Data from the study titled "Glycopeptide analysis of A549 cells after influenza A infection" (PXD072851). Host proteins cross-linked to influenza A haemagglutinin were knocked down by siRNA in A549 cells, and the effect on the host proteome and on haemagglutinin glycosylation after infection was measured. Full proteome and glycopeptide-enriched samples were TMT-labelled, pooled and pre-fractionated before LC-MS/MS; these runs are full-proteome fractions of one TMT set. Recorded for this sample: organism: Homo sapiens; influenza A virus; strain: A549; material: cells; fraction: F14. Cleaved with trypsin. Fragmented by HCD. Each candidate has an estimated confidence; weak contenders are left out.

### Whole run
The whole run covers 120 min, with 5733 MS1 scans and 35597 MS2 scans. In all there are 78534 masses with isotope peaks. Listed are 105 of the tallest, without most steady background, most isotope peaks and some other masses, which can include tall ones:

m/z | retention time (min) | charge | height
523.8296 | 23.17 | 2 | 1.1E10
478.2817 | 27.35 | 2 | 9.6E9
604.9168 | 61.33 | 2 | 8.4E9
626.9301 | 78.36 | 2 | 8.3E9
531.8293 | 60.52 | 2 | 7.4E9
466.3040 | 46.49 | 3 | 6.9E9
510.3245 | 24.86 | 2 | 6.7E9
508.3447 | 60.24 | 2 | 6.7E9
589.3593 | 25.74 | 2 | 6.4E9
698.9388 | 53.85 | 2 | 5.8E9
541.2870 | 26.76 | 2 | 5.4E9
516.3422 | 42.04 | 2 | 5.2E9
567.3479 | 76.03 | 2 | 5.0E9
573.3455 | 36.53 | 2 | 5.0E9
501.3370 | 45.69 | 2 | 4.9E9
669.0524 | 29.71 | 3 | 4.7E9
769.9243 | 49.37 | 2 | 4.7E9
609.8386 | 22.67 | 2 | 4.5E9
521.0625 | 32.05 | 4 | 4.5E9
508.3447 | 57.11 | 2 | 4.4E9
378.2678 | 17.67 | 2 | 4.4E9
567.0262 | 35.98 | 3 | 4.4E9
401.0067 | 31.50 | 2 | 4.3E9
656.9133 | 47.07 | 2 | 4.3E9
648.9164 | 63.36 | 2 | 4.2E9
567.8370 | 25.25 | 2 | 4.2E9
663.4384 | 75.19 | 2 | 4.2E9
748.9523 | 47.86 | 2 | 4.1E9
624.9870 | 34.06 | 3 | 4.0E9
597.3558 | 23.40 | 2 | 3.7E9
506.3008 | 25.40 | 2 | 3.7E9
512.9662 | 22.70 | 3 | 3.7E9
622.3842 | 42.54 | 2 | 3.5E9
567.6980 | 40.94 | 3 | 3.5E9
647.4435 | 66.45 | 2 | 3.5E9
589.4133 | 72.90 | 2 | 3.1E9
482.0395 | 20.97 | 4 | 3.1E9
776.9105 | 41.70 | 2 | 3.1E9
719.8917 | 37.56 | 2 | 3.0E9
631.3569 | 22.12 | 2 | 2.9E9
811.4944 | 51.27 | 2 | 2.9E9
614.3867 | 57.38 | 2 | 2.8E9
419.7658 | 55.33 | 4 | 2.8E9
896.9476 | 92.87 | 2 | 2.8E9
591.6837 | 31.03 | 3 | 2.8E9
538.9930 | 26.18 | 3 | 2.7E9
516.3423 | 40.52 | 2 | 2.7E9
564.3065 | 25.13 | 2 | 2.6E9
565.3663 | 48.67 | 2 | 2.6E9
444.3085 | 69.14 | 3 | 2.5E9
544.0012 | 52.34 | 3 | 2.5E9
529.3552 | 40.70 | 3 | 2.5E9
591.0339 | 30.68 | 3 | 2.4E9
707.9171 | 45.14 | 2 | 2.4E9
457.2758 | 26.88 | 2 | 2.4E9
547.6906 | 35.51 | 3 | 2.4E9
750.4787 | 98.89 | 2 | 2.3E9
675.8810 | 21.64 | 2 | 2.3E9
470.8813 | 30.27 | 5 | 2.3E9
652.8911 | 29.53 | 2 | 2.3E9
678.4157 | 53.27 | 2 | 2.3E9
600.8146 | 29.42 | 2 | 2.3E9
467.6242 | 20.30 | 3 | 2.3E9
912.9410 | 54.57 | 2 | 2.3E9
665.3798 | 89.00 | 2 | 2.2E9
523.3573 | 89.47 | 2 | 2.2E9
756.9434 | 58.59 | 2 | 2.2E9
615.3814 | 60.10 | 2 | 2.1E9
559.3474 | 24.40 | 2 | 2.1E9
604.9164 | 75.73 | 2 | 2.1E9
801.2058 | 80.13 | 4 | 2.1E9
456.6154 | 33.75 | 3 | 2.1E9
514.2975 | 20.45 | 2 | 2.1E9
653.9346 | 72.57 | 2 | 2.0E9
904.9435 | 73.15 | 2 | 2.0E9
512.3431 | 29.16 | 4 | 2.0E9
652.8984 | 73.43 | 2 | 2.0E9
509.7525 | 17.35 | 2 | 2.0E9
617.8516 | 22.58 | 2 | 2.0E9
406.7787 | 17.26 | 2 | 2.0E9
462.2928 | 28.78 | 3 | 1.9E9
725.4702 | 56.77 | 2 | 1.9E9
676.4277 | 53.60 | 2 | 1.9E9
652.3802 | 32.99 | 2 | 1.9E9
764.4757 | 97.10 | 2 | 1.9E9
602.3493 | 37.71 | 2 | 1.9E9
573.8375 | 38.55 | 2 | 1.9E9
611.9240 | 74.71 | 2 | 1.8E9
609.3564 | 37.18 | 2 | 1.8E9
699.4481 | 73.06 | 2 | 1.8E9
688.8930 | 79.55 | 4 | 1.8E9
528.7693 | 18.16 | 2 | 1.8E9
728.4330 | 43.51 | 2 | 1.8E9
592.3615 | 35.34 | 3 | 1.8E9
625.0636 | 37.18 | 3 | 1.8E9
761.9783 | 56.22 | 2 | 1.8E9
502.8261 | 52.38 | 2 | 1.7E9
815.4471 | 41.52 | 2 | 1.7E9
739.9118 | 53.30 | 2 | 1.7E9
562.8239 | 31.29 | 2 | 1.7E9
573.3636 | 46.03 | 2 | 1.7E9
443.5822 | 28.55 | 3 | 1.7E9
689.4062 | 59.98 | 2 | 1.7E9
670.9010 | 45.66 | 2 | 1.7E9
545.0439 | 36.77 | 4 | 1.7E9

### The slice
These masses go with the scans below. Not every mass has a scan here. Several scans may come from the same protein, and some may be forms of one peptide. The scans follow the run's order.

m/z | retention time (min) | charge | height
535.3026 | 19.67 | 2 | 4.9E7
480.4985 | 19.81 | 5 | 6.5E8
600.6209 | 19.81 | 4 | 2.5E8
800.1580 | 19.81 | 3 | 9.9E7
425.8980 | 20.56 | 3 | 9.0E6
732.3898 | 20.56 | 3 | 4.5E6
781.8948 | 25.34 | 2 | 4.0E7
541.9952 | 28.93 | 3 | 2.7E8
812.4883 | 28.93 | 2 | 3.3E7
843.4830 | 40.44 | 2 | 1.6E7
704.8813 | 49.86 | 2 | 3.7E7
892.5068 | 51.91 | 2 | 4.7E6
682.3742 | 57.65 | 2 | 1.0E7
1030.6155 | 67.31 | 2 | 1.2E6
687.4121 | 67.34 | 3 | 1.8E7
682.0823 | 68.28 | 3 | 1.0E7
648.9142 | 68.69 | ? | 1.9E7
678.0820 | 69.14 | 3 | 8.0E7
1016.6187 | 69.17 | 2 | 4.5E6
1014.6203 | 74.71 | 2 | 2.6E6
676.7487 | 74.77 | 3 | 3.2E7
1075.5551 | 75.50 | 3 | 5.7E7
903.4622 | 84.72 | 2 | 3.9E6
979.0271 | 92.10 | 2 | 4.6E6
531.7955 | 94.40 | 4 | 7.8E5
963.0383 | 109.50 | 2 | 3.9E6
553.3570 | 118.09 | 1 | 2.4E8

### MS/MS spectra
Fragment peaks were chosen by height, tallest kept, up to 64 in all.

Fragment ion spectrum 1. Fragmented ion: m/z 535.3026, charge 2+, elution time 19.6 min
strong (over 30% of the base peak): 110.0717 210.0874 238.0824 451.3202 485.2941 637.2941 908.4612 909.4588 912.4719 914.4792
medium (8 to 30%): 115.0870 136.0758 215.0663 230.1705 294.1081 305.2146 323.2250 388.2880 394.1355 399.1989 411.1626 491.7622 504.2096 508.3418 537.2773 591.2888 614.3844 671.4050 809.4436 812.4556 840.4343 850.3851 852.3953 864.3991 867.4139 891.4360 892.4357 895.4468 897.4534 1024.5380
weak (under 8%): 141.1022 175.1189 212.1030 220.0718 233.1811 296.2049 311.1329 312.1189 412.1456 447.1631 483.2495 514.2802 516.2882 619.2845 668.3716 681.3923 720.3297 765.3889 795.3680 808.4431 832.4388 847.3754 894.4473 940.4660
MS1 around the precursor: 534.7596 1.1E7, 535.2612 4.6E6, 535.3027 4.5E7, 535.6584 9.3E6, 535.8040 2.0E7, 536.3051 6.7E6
Ions assigned: nothing assigned
Candidate: no confident match

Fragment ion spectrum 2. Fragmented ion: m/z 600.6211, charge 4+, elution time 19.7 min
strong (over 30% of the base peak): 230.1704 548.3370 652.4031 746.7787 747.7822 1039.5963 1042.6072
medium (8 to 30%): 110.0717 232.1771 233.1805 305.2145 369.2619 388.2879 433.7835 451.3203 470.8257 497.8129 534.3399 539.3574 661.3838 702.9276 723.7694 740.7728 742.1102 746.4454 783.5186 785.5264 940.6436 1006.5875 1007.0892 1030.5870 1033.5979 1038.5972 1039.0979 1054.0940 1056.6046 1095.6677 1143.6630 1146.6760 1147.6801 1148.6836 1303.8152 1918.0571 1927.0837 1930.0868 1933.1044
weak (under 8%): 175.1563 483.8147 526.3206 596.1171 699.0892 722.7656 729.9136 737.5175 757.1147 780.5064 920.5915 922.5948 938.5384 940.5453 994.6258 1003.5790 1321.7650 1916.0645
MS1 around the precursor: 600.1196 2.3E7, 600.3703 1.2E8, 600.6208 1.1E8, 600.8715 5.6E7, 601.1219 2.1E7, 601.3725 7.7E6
Ions assigned:
ion	m/z
y1	451.3203
y3	940.6436
y3^2+	470.8257
y4^2+	539.3574
y6^2+	652.4031
y7^2+	702.9276
b1	737.5175
b1^2+	369.2619
b2^2+	433.7835
b3	994.6258
b3^2+	497.8129
b4	1095.6677
b4^2+	548.3370
b6	1321.7650
b6^2+	661.3838
b7^2+	729.9136
precursor-17^4+	596.1171
immonium H	110.0717
whole tag	305.2145
Candidate: (tmtpro)-K(tmtpro)EQTPEHGK(tmtpro)K(tmtpro) selected as M+1 (secure, 99%)

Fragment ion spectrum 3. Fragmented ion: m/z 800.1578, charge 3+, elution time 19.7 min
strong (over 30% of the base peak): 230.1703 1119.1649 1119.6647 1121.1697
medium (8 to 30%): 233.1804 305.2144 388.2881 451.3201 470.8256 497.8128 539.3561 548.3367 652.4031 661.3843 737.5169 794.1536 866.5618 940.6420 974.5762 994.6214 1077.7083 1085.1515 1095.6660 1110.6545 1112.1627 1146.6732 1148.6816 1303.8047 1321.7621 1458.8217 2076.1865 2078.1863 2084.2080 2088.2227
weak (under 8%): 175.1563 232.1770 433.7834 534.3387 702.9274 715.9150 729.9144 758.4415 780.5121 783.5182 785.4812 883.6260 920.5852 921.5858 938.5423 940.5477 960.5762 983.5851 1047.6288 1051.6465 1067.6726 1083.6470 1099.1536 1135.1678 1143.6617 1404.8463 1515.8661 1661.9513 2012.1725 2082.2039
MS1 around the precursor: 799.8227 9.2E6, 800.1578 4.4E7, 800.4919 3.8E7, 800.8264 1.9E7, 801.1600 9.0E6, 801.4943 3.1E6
Ions assigned:
ion	m/z
y1	451.3201
y2	883.6260
y3	940.6420
y3^2+	470.8256
y4	1077.7083
y4^2+	539.3561
y6	1303.8047
y6^2+	652.4031
y7	1404.8463
y7^2+	702.9274
y9	1661.9513
b1	737.5169
b2	866.5618
b2^2+	433.7834
b3	994.6214
b3^2+	497.8128
b4	1095.6660
b4^2+	548.3367
b6	1321.7621
b6^2+	661.3843
b7	1458.8217
b7^2+	729.9144
b9^2+	974.5762
y8-17^2+	758.4415
a4	1067.6726
precursor-18^3+	794.1536
whole tag	305.2144
Candidate: (tmtpro)-K(tmtpro)EQTPEHGK(tmtpro)K(tmtpro) (secure, 99%)

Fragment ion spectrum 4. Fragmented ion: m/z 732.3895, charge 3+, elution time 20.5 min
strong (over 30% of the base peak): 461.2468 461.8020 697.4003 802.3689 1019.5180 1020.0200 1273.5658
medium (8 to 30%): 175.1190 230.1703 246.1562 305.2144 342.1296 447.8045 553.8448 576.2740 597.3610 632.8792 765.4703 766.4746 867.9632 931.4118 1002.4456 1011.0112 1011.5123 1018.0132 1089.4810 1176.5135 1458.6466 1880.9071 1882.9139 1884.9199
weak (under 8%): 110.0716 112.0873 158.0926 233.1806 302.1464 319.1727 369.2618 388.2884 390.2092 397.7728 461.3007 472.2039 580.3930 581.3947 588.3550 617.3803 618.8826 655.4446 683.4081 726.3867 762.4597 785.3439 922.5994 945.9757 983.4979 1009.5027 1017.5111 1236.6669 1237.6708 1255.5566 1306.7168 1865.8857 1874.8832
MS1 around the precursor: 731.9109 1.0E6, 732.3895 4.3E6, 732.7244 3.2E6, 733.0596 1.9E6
Ions assigned:
ion	m/z
y1	175.1190
y3	319.1727
y4	390.2092
y5	461.2468
y6	576.2740
y8	802.3689
y9	931.4118
y10	1002.4456
y11	1089.4810
y12	1176.5135
y13	1273.5658
y15	1458.6466
b1^2+	369.2618
b2^2+	397.7728
b3	922.5994
b3^2+	461.8020
b5^2+	553.8448
b6^2+	597.3610
b7^2+	632.8792
b8^2+	697.4003
b11^2+	867.9632
y1-17	158.0926
y3-17	302.1464
y8-17	785.3439
y13-18	1255.5566
b6-18^2+	588.3550
precursor-18^3+	726.3867
int PED	342.1296
int PSSAE	472.2039
immonium R-17	112.0873
whole tag	305.2144
Candidate: (tmtpro)-K(tmtpro)GQPSSAEPEDAAGSR (secure, 99%)

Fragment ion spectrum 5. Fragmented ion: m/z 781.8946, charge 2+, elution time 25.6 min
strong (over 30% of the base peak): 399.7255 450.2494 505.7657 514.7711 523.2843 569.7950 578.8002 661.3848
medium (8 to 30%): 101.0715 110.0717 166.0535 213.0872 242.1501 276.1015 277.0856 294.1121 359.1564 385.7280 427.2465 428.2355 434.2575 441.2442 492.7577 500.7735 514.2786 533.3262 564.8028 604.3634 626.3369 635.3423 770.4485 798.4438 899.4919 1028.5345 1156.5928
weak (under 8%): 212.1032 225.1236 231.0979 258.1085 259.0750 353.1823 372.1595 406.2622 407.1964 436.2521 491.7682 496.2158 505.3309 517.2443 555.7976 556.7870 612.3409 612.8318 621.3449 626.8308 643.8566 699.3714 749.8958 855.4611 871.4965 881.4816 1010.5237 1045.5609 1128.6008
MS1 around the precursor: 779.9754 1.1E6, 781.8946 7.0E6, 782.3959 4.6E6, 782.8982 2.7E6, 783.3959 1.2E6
Ions assigned:
ion	m/z
y1	166.0535
y2	294.1121
y3	407.1964
b1	434.2575
b2	533.3262
b3	604.3634
b4	661.3848
b5	798.4438
b5^2+	399.7255
b6	899.4919
b6^2+	450.2494
b7	1028.5345
b7^2+	514.7711
b8	1156.5928
b8^2+	578.8002
b9^2+	635.3423
b10^2+	699.3714
y2-18	276.1015
y2-17	277.0856
y4-18	517.2443
b6-18	881.4816
b6-18^2+	441.2442
b7-18	1010.5237
b7-18^2+	505.7657
b8-18^2+	569.7950
b9-18^2+	626.3369
b9-17^2+	626.8308
a1	406.2622
a2	505.3309
a5	770.4485
a6	871.4965
a8	1128.6008
precursor-64^2+	749.8958
int TE-18	213.0872
int TE	231.0979
int QL	242.1501
int EQ	258.1085
int TEQ	359.1564
int HTEQ	496.2158
immonium Q	101.0715
immonium H	110.0717
Candidate: (tmtpro)-EVAGHTEQLQM(ox) (secure, 99%)

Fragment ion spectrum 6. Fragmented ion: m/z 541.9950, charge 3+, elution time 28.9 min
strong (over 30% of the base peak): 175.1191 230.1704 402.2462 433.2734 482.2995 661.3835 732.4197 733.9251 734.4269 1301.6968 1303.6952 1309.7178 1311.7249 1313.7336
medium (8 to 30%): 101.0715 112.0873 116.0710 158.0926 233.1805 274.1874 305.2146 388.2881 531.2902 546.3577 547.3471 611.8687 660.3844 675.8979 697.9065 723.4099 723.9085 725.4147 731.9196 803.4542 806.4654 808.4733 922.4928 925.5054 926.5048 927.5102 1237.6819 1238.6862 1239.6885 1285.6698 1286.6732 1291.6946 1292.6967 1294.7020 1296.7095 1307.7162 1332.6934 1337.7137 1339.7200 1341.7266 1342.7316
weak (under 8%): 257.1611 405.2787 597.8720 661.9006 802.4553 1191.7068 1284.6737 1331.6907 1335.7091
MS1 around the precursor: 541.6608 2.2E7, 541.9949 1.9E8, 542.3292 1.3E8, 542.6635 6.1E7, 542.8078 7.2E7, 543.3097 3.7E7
Ions assigned:
ion	m/z
y1	175.1191
y2	274.1874
y3	402.2462
y4	531.2902
y5^2+	482.2995
y7	1191.7068
b1	433.2734
b2	546.3577
b3	661.3835
b4^2+	547.3471
b5^2+	611.8687
b6^2+	675.8979
y1-17	158.0926
y2-17	257.1611
a1	405.2787
immonium Q	101.0715
immonium R-17	112.0873
whole tag	305.2146
Candidate: (tmtpro)-QLDK(tmtpro)EQVR (secure, 99%)

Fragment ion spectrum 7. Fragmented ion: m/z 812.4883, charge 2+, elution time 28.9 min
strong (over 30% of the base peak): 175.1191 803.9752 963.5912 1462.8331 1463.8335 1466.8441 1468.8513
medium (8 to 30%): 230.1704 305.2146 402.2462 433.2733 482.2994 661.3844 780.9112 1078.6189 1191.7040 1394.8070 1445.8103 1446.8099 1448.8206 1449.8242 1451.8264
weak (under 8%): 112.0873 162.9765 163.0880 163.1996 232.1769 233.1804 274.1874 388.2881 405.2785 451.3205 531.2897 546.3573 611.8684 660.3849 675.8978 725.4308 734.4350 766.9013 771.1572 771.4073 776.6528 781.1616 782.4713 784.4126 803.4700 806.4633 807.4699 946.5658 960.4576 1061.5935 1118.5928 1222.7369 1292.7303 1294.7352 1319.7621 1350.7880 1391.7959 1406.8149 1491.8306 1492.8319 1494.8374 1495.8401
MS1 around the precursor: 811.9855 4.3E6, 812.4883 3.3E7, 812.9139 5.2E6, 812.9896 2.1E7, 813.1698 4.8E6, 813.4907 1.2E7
Same neutral mass as scan 6, in a different charge state and at about the same time. Shared peaks include that scan's b5^2+, b6^2+, y1, y2, y3, y4, y5^2+ and y7.
Ions assigned:
ion	m/z
y1	175.1191
y2	274.1874
y3	402.2462
y4	531.2897
y5	963.5912
y5^2+	482.2994
y6	1078.6189
y7	1191.7040
b1	433.2733
b2	546.3573
b3	661.3844
b5	1222.7369
b5^2+	611.8684
b6	1350.7880
b6^2+	675.8978
b7^2+	725.4308
y5-17	946.5658
y6-17	1061.5935
a1	405.2785
precursor-17^2+	803.9752
immonium R-17	112.0873
whole tag	305.2146
Candidate: (tmtpro)-QLDK(tmtpro)EQVR (secure, 99%)

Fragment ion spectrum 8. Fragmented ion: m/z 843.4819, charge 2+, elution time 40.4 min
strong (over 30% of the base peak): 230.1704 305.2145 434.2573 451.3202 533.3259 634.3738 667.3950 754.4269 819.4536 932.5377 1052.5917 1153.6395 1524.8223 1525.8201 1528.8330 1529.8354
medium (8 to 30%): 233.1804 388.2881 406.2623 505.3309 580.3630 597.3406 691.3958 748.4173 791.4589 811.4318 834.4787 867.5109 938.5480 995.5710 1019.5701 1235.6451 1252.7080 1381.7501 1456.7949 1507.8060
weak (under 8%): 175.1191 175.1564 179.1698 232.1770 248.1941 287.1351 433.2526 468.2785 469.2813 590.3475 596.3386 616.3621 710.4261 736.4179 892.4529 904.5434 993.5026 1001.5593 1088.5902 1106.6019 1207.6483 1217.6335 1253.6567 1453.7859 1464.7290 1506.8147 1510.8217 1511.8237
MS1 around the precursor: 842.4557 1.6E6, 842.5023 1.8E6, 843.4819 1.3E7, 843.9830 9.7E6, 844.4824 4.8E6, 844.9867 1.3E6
Ions assigned:
ion	m/z
y1	451.3202
y2	580.3630
y3	667.3950
y4	754.4269
y5	867.5109
y6	938.5480
y7	995.5710
y8	1052.5917
y9	1153.6395
y10	1252.7080
b1	434.2573
b2	533.3259
b3	634.3738
b4	691.3958
b5	748.4173
b6	819.4536
b7	932.5377
b8	1019.5701
b9	1106.6019
b10	1235.6451
y4-18	736.4179
b3-18	616.3621
b8-18	1001.5593
b9-18	1088.5902
b10-18	1217.6335
a1	406.2623
a2	505.3309
a6	791.4589
a7	904.5434
a10	1207.6483
precursor-18^2+	834.4787
int TGGA	287.1351
whole tag	305.2145
Candidate: (tmtpro)-EVTGGAISSEK(tmtpro) (secure, 99%)

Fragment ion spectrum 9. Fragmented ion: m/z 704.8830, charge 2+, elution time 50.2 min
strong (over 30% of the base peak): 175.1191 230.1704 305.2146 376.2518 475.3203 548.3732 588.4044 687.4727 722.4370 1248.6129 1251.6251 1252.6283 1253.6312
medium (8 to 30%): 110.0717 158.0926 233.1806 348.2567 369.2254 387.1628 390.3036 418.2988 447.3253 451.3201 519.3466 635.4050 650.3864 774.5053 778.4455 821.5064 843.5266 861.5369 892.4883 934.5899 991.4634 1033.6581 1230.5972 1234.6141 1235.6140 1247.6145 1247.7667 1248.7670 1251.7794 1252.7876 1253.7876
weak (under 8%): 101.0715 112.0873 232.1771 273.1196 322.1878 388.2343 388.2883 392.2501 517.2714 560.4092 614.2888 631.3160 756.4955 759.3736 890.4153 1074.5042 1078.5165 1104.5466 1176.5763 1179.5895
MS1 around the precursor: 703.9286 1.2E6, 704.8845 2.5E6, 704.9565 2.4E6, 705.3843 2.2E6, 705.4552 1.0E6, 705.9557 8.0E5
Ions assigned:
ion	m/z
y1	175.1191
y4	517.2714
y5	631.3160
y6	759.3736
y7	890.4153
y8	991.4634
b1	418.2988
b2	519.3466
b3	650.3864
b4	778.4455
b5	892.4883
y1-17	158.0926
y2-17	273.1196
y3-17	387.1628
y5-17	614.2888
a1	390.3036
immonium Q	101.0715
immonium R-17	112.0873
whole tag	305.2146
Candidate: (tmtpro)-LTMQNLNDR (uncertain, 60%); alternatively (tmtpro)-ITMQNLNDR (outside chance, 35%)
The sequence fits with Ile and with Leu.

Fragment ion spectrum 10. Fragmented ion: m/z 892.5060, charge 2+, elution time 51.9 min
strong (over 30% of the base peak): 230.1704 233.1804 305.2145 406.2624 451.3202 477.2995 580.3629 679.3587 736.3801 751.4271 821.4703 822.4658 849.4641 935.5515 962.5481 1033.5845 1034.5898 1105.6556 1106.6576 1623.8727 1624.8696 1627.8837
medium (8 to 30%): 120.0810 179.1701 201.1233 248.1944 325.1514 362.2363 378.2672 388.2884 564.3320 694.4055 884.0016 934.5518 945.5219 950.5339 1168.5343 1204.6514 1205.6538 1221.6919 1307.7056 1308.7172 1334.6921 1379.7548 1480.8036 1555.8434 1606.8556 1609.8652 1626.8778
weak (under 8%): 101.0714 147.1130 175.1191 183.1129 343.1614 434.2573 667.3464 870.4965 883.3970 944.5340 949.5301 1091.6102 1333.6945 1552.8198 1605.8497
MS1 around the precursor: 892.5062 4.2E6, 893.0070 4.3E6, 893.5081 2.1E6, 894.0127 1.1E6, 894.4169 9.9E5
Ions assigned:
ion	m/z
y1	451.3202
y2	580.3629
y3	694.4055
y4	751.4271
y5	822.4658
y6	935.5515
y8	1105.6556
y10	1307.7056
b1	406.2624
b2	477.2995
b3	564.3320
b4	679.3587
b5	736.3801
b6	849.4641
b7	962.5481
b8	1033.5845
b10	1204.6514
b11	1333.6945
b7-18	944.5340
a1	378.2672
a6	821.4703
a7	934.5518
precursor-17^2+	884.0016
whole tag	305.2145
b8 13C	1034.5898
y8 13C	1106.6576
b10 13C	1205.6538
y10 13C	1308.7172
Candidate: (tmtpro)-TASDGLLAGNEK(tmtpro) (secure, 99%)

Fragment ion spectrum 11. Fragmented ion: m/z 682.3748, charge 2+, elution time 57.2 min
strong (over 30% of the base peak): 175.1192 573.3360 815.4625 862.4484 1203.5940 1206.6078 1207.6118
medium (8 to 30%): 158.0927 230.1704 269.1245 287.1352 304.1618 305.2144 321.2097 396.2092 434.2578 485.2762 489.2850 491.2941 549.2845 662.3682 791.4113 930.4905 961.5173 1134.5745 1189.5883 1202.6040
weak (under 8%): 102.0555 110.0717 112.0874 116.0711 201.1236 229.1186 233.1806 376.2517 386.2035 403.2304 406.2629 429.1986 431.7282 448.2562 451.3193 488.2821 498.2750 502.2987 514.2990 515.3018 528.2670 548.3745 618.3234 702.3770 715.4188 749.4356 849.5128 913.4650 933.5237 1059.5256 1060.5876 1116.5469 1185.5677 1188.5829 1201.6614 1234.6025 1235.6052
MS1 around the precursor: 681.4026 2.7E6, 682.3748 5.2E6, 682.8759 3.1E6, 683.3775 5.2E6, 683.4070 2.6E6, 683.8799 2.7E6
Ions assigned:
ion	m/z
y1	175.1192
y2	304.1618
y3	403.2304
y4	502.2987
y5	573.3360
y6	702.3770
y7	815.4625
y8	930.4905
b1	434.2578
b2	549.2845
b3	662.3682
b4	791.4113
b5	862.4484
b6	961.5173
b7	1060.5876
y1-17	158.0927
y2-17	287.1352
y3-17	386.2035
y4-17	485.2762
y8-17	913.4650
a1	406.2629
a6	933.5237
int DL-28	201.1236
int DL	229.1186
int DLEA	429.1986
immonium E	102.0555
immonium R-17	112.0874
whole tag	305.2144
Candidate: (tmtpro)-EDLEAVVER (secure, 99%)

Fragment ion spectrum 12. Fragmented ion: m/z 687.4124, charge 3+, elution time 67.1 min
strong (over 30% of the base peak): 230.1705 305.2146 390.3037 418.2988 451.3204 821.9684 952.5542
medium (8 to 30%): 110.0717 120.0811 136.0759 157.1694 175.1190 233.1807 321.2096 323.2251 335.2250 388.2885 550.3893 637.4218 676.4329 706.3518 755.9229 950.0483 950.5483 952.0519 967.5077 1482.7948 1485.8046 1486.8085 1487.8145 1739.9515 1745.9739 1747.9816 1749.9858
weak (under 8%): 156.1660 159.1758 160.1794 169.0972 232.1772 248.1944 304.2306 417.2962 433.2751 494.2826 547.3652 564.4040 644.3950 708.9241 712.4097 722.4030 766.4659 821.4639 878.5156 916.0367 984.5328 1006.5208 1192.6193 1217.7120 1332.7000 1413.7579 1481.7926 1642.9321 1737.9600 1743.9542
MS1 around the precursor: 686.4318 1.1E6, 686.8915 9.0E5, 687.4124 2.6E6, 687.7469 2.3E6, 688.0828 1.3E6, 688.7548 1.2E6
Ions assigned:
ion	m/z
y1	451.3204
y2	550.3893
y3	637.4218
y4	766.4659
y5	984.5328
y6^2+	708.9241
y8	1642.9321
y8^2+	821.9684
b1	418.2988
b3	644.3950
b6^2+	712.4097
b7^2+	755.9229
y5-17	967.5077
a1	390.3037
int PEK(tmtpro)W(diox)E	1006.5208
whole tag	305.2146
Candidate: (tmtpro)-LPEK(tmtpro)W(diox)ESVK(tmtpro) (probable, 90%)

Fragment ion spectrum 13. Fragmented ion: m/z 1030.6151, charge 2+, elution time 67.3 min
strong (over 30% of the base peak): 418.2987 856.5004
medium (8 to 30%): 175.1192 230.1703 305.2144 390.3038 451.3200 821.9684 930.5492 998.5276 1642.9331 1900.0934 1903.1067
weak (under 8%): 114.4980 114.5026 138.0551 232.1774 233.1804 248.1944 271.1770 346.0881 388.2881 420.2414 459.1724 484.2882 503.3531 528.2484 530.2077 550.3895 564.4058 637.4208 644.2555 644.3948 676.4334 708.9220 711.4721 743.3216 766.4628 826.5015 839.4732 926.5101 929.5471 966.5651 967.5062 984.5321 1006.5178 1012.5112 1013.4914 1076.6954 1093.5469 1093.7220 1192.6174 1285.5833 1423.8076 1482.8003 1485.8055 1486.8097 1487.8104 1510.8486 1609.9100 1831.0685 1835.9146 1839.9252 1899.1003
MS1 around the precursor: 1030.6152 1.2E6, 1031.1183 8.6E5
Same neutral mass as scan 12, in a different charge state and at about the same time. Recurring here: that scan's y1, y2, y3, y4, y5, y6^2+, y8 and y8^2+.
Ions assigned:
ion	m/z
y1	451.3200
y2	550.3895
y3	637.4208
y4	766.4628
y5	984.5321
y6^2+	708.9220
y8	1642.9331
y8^2+	821.9684
b1	418.2987
b3	644.3948
b4	1076.6954
b6	1423.8076
b7	1510.8486
b8	1609.9100
y5-17	967.5062
a1	390.3038
int PEK(tmtpro)W(diox)E	1006.5178
int PEK(tmtpro)W(diox)ES	1093.5469
whole tag	305.2144
Candidate: (tmtpro)-LPEK(tmtpro)W(diox)ESVK(tmtpro) (probable, 90%)

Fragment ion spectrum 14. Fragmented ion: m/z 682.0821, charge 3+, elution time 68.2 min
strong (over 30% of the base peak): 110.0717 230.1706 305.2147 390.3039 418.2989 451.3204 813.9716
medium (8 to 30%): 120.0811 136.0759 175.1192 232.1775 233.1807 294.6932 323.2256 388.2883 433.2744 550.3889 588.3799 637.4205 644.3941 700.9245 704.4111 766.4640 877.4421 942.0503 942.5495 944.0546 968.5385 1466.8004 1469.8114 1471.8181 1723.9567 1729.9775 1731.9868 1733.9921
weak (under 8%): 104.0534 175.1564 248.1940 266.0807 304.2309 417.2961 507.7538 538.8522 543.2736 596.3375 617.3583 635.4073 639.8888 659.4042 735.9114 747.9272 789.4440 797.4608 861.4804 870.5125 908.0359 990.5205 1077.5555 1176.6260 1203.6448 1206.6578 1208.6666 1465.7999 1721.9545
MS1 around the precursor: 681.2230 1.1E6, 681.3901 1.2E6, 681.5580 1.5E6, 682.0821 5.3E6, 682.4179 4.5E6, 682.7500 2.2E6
Compared with scan 12, the neutral mass is about 15.99 Da lighter. Recurring here: scan 12's b1, b3, y1, y2, y3 and y4. Shifted by that mass, divided by the ion's charge: scan 12's b6^2+ to 704.4111, b7^2+ to 747.9272, y5 to 968.5385, y6^2+ to 700.9245, y8^2+ to 813.9716.
Ions assigned:
ion	m/z
y1	451.3204
y2	550.3889
y3	637.4205
y4	766.4640
y5	968.5385
y6^2+	700.9245
y8^2+	813.9716
b1	418.2989
b3	644.3941
b4^2+	538.8522
b5^2+	639.8888
b6^2+	704.4111
b7^2+	747.9272
b8^2+	797.4608
a1	390.3039
int PEK(tmtpro)	659.4042
int PEK(tmtpro)W(ox)	861.4804
int PEK(tmtpro)W(ox)E	990.5205
int PEK(tmtpro)W(ox)ES	1077.5555
whole tag	305.2147
Candidate: (tmtpro)-LPEK(tmtpro)W(ox)ESVK(tmtpro) (probable, 90%)

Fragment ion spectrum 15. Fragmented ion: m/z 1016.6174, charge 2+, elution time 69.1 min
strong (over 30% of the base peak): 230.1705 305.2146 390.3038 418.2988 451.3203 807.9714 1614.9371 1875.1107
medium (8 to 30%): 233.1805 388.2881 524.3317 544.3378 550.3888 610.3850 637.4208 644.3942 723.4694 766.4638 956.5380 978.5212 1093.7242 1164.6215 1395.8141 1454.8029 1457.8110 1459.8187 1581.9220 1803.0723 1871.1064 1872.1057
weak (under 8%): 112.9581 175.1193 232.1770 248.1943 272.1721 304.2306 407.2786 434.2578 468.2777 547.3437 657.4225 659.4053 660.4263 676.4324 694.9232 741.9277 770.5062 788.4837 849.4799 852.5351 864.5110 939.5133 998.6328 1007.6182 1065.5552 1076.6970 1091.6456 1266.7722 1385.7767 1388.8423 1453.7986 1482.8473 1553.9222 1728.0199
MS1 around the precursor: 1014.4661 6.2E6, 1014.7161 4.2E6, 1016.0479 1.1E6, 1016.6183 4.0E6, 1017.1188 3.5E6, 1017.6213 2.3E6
Compared with scan 14, this peptide measures about 12.00 Da lighter. Recurring here: scan 14's b1, b3, y1, y2, y3 and y4. Shifted by that mass, divided by the ion's charge: scan 14's b7^2+ to 741.9277, y5 to 956.5380, y6^2+ to 694.9232, y8^2+ to 807.9714.
Ions assigned:
ion	m/z
y1	451.3203
y2	550.3888
y3	637.4208
y4	766.4638
y5	956.5380
y6	1388.8423
y6^2+	694.9232
y8	1614.9371
y8^2+	807.9714
b1	418.2988
b3	644.3942
b4	1076.6970
b5	1266.7722
b6	1395.8141
b7	1482.8473
b7^2+	741.9277
b8	1581.9220
y5-17	939.5133
a1	390.3038
a8	1553.9222
precursor-18^2+	1007.6182
int PEK(tmtpro)	659.4053
int PEK(tmtpro)W(kyn)	849.4799
int PEK(tmtpro)W(kyn)E	978.5212
int PEK(tmtpro)W(kyn)ES	1065.5552
whole tag	305.2146
Candidate: (tmtpro)-LPEK(tmtpro)W(kyn)ESVK(tmtpro) (probable, 90%)

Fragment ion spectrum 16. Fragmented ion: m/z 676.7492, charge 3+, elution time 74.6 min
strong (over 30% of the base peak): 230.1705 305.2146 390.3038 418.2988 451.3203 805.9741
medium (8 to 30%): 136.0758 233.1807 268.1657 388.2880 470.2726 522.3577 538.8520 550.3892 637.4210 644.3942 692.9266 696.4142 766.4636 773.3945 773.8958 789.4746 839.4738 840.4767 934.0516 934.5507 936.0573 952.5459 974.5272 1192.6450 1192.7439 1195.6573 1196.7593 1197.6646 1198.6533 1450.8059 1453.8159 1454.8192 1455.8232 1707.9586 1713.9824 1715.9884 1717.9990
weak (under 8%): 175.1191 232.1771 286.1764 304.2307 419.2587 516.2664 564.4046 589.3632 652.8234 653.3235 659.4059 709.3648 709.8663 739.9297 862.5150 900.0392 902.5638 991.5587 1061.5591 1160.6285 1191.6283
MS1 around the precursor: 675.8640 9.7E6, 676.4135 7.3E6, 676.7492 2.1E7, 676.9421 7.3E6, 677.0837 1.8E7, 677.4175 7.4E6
Against scan 15, this peptide measures about 3.99 Da lighter. Recurring here: scan 15's b1, b3, y1, y2, y3 and y4. Moved by the same mass, divided by the ion's charge: scan 15's b7^2+ to 739.9297, y5 to 952.5459, y6^2+ to 692.9266, y8^2+ to 805.9741.
Ions assigned:
ion	m/z
y1	451.3203
y2	550.3892
y3	637.4210
y4	766.4636
y5	952.5459
y6^2+	692.9266
y8^2+	805.9741
b1	418.2988
b3	644.3942
b4^2+	538.8520
b6^2+	696.4142
b7^2+	739.9297
a1	390.3038
int PEK(tmtpro)	659.4059
int PEK(tmtpro)WE	974.5272
int PEK(tmtpro)WES	1061.5591
whole tag	305.2146
Candidate: (tmtpro)-LPEK(tmtpro)WESVK(tmtpro) (secure, 99%)

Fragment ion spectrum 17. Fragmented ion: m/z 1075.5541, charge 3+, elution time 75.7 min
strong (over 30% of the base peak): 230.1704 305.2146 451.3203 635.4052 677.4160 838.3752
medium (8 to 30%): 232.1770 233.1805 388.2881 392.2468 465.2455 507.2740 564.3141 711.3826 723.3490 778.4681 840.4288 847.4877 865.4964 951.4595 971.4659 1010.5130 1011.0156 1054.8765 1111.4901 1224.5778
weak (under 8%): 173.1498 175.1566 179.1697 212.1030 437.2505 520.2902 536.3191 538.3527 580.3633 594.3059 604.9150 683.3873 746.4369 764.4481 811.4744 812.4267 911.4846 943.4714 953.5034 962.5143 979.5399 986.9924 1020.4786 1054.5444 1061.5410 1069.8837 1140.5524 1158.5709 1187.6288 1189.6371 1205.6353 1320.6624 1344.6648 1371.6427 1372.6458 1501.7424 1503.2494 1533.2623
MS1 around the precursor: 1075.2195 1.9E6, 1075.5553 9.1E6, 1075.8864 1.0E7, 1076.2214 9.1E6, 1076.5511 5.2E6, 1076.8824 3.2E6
Ions assigned:
ion	m/z
y1	451.3203
y2	580.3633
y3	677.4160
y4	778.4681
y5	865.4964
y6	979.5399
y8	1205.6353
y9	1320.6624
b1	392.2468
b2	507.2740
b3	594.3059
b4	723.3490
b5	838.3752
b6	951.4595
b7	1111.4901
b8	1224.5778
b9	1371.6427
b12^2+	1010.5130
y5-18	847.4877
y6-17	962.5143
y8-18	1187.6288
precursor-17^3+	1069.8837
int PN	212.1030
whole tag	305.2146
b12^2+ 13C	1011.0156
b9 13C	1372.6458
Candidate: (tmtpro)-SDSEDIC(cam)LFTK(tmtpro)DEPNSTPEK(tmtpro) (secure, 99%)

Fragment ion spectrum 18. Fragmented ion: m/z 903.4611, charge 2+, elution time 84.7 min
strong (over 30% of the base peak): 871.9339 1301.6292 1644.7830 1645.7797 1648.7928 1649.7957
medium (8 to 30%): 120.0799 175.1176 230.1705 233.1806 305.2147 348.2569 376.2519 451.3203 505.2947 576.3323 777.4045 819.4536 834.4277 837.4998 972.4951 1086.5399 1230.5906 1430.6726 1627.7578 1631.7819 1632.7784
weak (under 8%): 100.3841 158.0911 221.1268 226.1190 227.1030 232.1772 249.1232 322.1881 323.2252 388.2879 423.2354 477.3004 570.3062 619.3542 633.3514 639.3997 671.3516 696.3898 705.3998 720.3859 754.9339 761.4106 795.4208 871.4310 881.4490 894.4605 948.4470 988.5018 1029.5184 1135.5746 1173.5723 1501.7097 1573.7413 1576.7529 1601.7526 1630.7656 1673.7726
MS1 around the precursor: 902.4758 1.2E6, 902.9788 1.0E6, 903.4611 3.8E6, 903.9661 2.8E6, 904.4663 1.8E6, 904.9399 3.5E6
Ions assigned:
ion	m/z
y1	175.1176
y2	322.1881
y3	423.2354
y4	570.3062
y5	671.3516
y8	972.4951
y9	1029.5184
y10	1086.5399
y11	1173.5723
y12	1230.5906
y13	1301.6292
y14	1430.6726
b1	376.2519
b2	505.2947
b3	576.3323
b4	633.3514
b5	720.3859
b6	777.4045
b7	834.4277
b9	988.5018
b10	1135.5746
y1-17	158.0911
a1	348.2569
a2	477.3004
precursor-18^2+	894.4605
immonium F	120.0799
whole tag	305.2147
Candidate: (tmtpro)-AEAGSGGPGFTFTFR (secure, 99%)

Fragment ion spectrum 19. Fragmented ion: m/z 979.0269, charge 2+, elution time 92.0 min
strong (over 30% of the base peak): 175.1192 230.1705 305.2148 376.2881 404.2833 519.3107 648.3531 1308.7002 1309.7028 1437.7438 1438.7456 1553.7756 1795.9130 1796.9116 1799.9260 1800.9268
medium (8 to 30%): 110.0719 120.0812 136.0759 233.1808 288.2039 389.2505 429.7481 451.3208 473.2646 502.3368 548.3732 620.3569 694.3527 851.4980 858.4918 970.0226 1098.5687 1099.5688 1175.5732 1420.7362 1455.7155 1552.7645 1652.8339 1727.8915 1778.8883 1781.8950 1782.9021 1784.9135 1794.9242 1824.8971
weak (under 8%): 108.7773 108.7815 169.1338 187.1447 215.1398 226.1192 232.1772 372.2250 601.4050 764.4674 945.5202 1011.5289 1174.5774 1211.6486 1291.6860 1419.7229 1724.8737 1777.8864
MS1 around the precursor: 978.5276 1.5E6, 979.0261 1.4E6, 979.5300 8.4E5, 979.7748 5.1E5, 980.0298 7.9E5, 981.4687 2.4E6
Ions assigned:
ion	m/z
y1	175.1192
y2	288.2039
y3	389.2505
y4	502.3368
y5	601.4050
y6	764.4674
y7	851.4980
y8	1011.5289
y9	1098.5687
y10	1211.6486
y11	1308.7002
y12	1437.7438
y13	1552.7645
b1	404.2833
b2	519.3107
b3	648.3531
b5	858.4918
b6	945.5202
y3-17	372.2250
y11-17	1291.6860
y12-18	1419.7229
b8-18	1174.5774
a1	376.2881
a3	620.3569
precursor-17^2+	970.0226
immonium Y	136.0759
whole tag	305.2148
y9 13C	1099.5688
b8-18 13C	1175.5732
y11 13C	1309.7028
y12-18 13C	1420.7362
y12 13C	1438.7456
y13 13C	1553.7756
Candidate: (tmtpro)-VDEPLSC(cam)SYVLTIR selected as M+1 (secure, 99%)

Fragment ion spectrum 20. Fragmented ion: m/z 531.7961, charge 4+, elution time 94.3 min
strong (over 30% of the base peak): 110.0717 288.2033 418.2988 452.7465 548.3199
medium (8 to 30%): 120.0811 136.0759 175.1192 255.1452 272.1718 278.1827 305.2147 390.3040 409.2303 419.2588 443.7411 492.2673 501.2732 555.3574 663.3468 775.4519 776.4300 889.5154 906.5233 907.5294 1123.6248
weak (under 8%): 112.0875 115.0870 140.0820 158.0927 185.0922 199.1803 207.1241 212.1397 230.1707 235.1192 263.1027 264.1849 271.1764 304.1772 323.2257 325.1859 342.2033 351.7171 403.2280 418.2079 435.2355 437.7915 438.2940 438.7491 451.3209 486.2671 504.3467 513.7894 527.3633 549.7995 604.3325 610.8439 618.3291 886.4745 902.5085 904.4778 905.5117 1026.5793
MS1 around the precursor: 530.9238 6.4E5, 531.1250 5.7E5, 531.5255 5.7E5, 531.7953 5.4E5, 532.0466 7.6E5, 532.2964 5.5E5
Ions assigned:
ion	m/z
y1	175.1192
y2	272.1718
y3	435.2355
y4	548.3199
y5	663.3468
y6	776.4300
y7	889.5154
y8	1026.5793
y8^2+	513.7894
y9	1123.6248
y10^2+	610.8439
b1	418.2988
b2	555.3574
b2^2+	278.1827
b3^2+	351.7171
b4^2+	409.2303
b5	904.4778
b5^2+	452.7465
b6^2+	501.2732
b7^2+	549.7995
b8^2+	618.3291
y1-17	158.0927
y2-17	255.1452
y3-17	418.2079
b5-18	886.4745
b5-18^2+	443.7411
b6-18^2+	492.2673
a1	390.3040
a2	527.3633
int SP	185.0922
int PH-28	207.1241
int PH	235.1192
int FD	263.1027
int LLD	342.2033
immonium H	110.0717
immonium R-17	112.0875
immonium F	120.0811
immonium Y	136.0759
whole tag	305.2147
Candidate: (tmtpro)-LHFDSPPHLLDIYPR (secure, 99%)

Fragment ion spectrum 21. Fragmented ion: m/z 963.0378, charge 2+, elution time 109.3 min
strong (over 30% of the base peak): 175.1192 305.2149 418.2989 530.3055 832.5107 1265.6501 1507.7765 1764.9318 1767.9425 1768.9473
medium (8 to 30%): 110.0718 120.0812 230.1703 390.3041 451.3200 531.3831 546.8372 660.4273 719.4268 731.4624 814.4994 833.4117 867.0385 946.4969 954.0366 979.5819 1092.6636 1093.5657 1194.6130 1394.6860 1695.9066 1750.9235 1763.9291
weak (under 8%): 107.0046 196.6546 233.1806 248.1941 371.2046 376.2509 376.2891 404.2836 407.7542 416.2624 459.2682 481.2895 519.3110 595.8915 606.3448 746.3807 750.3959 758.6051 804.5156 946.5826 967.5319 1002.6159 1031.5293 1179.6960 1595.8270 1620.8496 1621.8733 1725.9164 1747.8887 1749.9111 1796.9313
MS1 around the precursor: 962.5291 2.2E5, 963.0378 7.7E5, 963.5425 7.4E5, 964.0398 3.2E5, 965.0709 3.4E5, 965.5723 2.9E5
Ions assigned:
ion	m/z
y1	175.1192
y4	459.2682
y5	530.3055
y7	746.3807
y8	833.4117
y9	946.4969
y10	1093.5657
y11	1194.6130
y12	1265.6501
y13	1394.6860
y14	1507.7765
b1	418.2989
b2	531.3831
b3	660.4273
b4	731.4624
b5	832.5107
b6	979.5819
b7	1092.6636
b8	1179.6960
y3-17	371.2046
b5-18	814.4994
a1	390.3041
a5	804.5156
precursor-18^2+	954.0366
immonium F	120.0812
whole tag	305.2149
Candidate: (tmtpro)-LLEATFLSSEAANVR (secure, 99%)

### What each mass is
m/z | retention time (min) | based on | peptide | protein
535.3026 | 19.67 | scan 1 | unassigned | -
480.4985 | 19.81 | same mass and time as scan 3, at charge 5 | (tmtpro)-K(tmtpro)EQTPEHGK(tmtpro)K(tmtpro) | RSL1D1
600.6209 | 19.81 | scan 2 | (tmtpro)-K(tmtpro)EQTPEHGK(tmtpro)K(tmtpro) selected as M+1 | RSL1D1
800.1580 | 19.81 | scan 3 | (tmtpro)-K(tmtpro)EQTPEHGK(tmtpro)K(tmtpro) | RSL1D1
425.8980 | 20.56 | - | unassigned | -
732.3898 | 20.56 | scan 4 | (tmtpro)-K(tmtpro)GQPSSAEPEDAAGSR | TNFAIP2
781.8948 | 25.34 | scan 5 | (tmtpro)-EVAGHTEQLQM(ox) | KRT19 (or a close relative)
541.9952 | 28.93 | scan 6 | (tmtpro)-QLDK(tmtpro)EQVR | RSL1D1
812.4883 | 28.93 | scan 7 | (tmtpro)-QLDK(tmtpro)EQVR | RSL1D1
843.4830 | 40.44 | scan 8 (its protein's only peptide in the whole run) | (tmtpro)-EVTGGAISSEK(tmtpro) | COG2 (rests on one peptide)
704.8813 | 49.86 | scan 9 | (tmtpro)-LTMQNLNDR (I or L uncertain) | KRT19 (or a close relative)
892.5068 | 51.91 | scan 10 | (tmtpro)-TASDGLLAGNEK(tmtpro) | KRT19 (or a close relative)
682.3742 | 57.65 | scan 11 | (tmtpro)-EDLEAVVER | TNFAIP2
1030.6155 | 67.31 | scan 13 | (tmtpro)-LPEK(tmtpro)W(diox)ESVK(tmtpro) | RSL1D1
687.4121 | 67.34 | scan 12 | (tmtpro)-LPEK(tmtpro)W(diox)ESVK(tmtpro) | RSL1D1
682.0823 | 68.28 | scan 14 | (tmtpro)-LPEK(tmtpro)W(ox)ESVK(tmtpro) | RSL1D1
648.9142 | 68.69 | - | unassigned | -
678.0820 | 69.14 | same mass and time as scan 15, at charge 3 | (tmtpro)-LPEK(tmtpro)W(kyn)ESVK(tmtpro) | RSL1D1
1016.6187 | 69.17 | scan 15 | (tmtpro)-LPEK(tmtpro)W(kyn)ESVK(tmtpro) | RSL1D1
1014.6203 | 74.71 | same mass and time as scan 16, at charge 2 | (tmtpro)-LPEK(tmtpro)WESVK(tmtpro) | RSL1D1
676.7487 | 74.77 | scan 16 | (tmtpro)-LPEK(tmtpro)WESVK(tmtpro) | RSL1D1
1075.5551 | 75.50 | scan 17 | (tmtpro)-SDSEDIC(cam)LFTK(tmtpro)DEPNSTPEK(tmtpro) | RSL1D1
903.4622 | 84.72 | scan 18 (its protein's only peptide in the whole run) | (tmtpro)-AEAGSGGPGFTFTFR | DNAJB2 (rests on one peptide)
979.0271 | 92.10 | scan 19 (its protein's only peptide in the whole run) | (tmtpro)-VDEPLSC(cam)SYVLTIR selected as M+1 | OS9 (rests on one peptide)
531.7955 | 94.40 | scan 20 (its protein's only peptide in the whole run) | (tmtpro)-LHFDSPPHLLDIYPR | POC1B (rests on one peptide)
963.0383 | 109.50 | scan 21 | (tmtpro)-LLEATFLSSEAANVR | TNFAIP2
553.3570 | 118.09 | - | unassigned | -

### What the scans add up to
- Scans 2, 3, 6, 7, 12, 13, 14, 15, 16 and 17: 4 peptides of Ribosomal L1 domain-containing protein 1 (RSL1D1, O76021). These scans cover residues 30-37, 90-109, 241-249 and 337-346 of its 490 residues.
- Scans 4, 11 and 21: 3 peptides of Tumor necrosis factor alpha-induced protein 2 (TNFAIP2, Q03169). These scans cover residues 54-69, 226-234 and 315-329 of its 654 residues.
- Scans 5, 9 and 10: 3 peptides of Keratin, type I cytoskeletal 19 (KRT19, P08727). These scans cover residues 70-90 and 281-291 of its 400 residues. 1 of the peptides could also come from a close relative.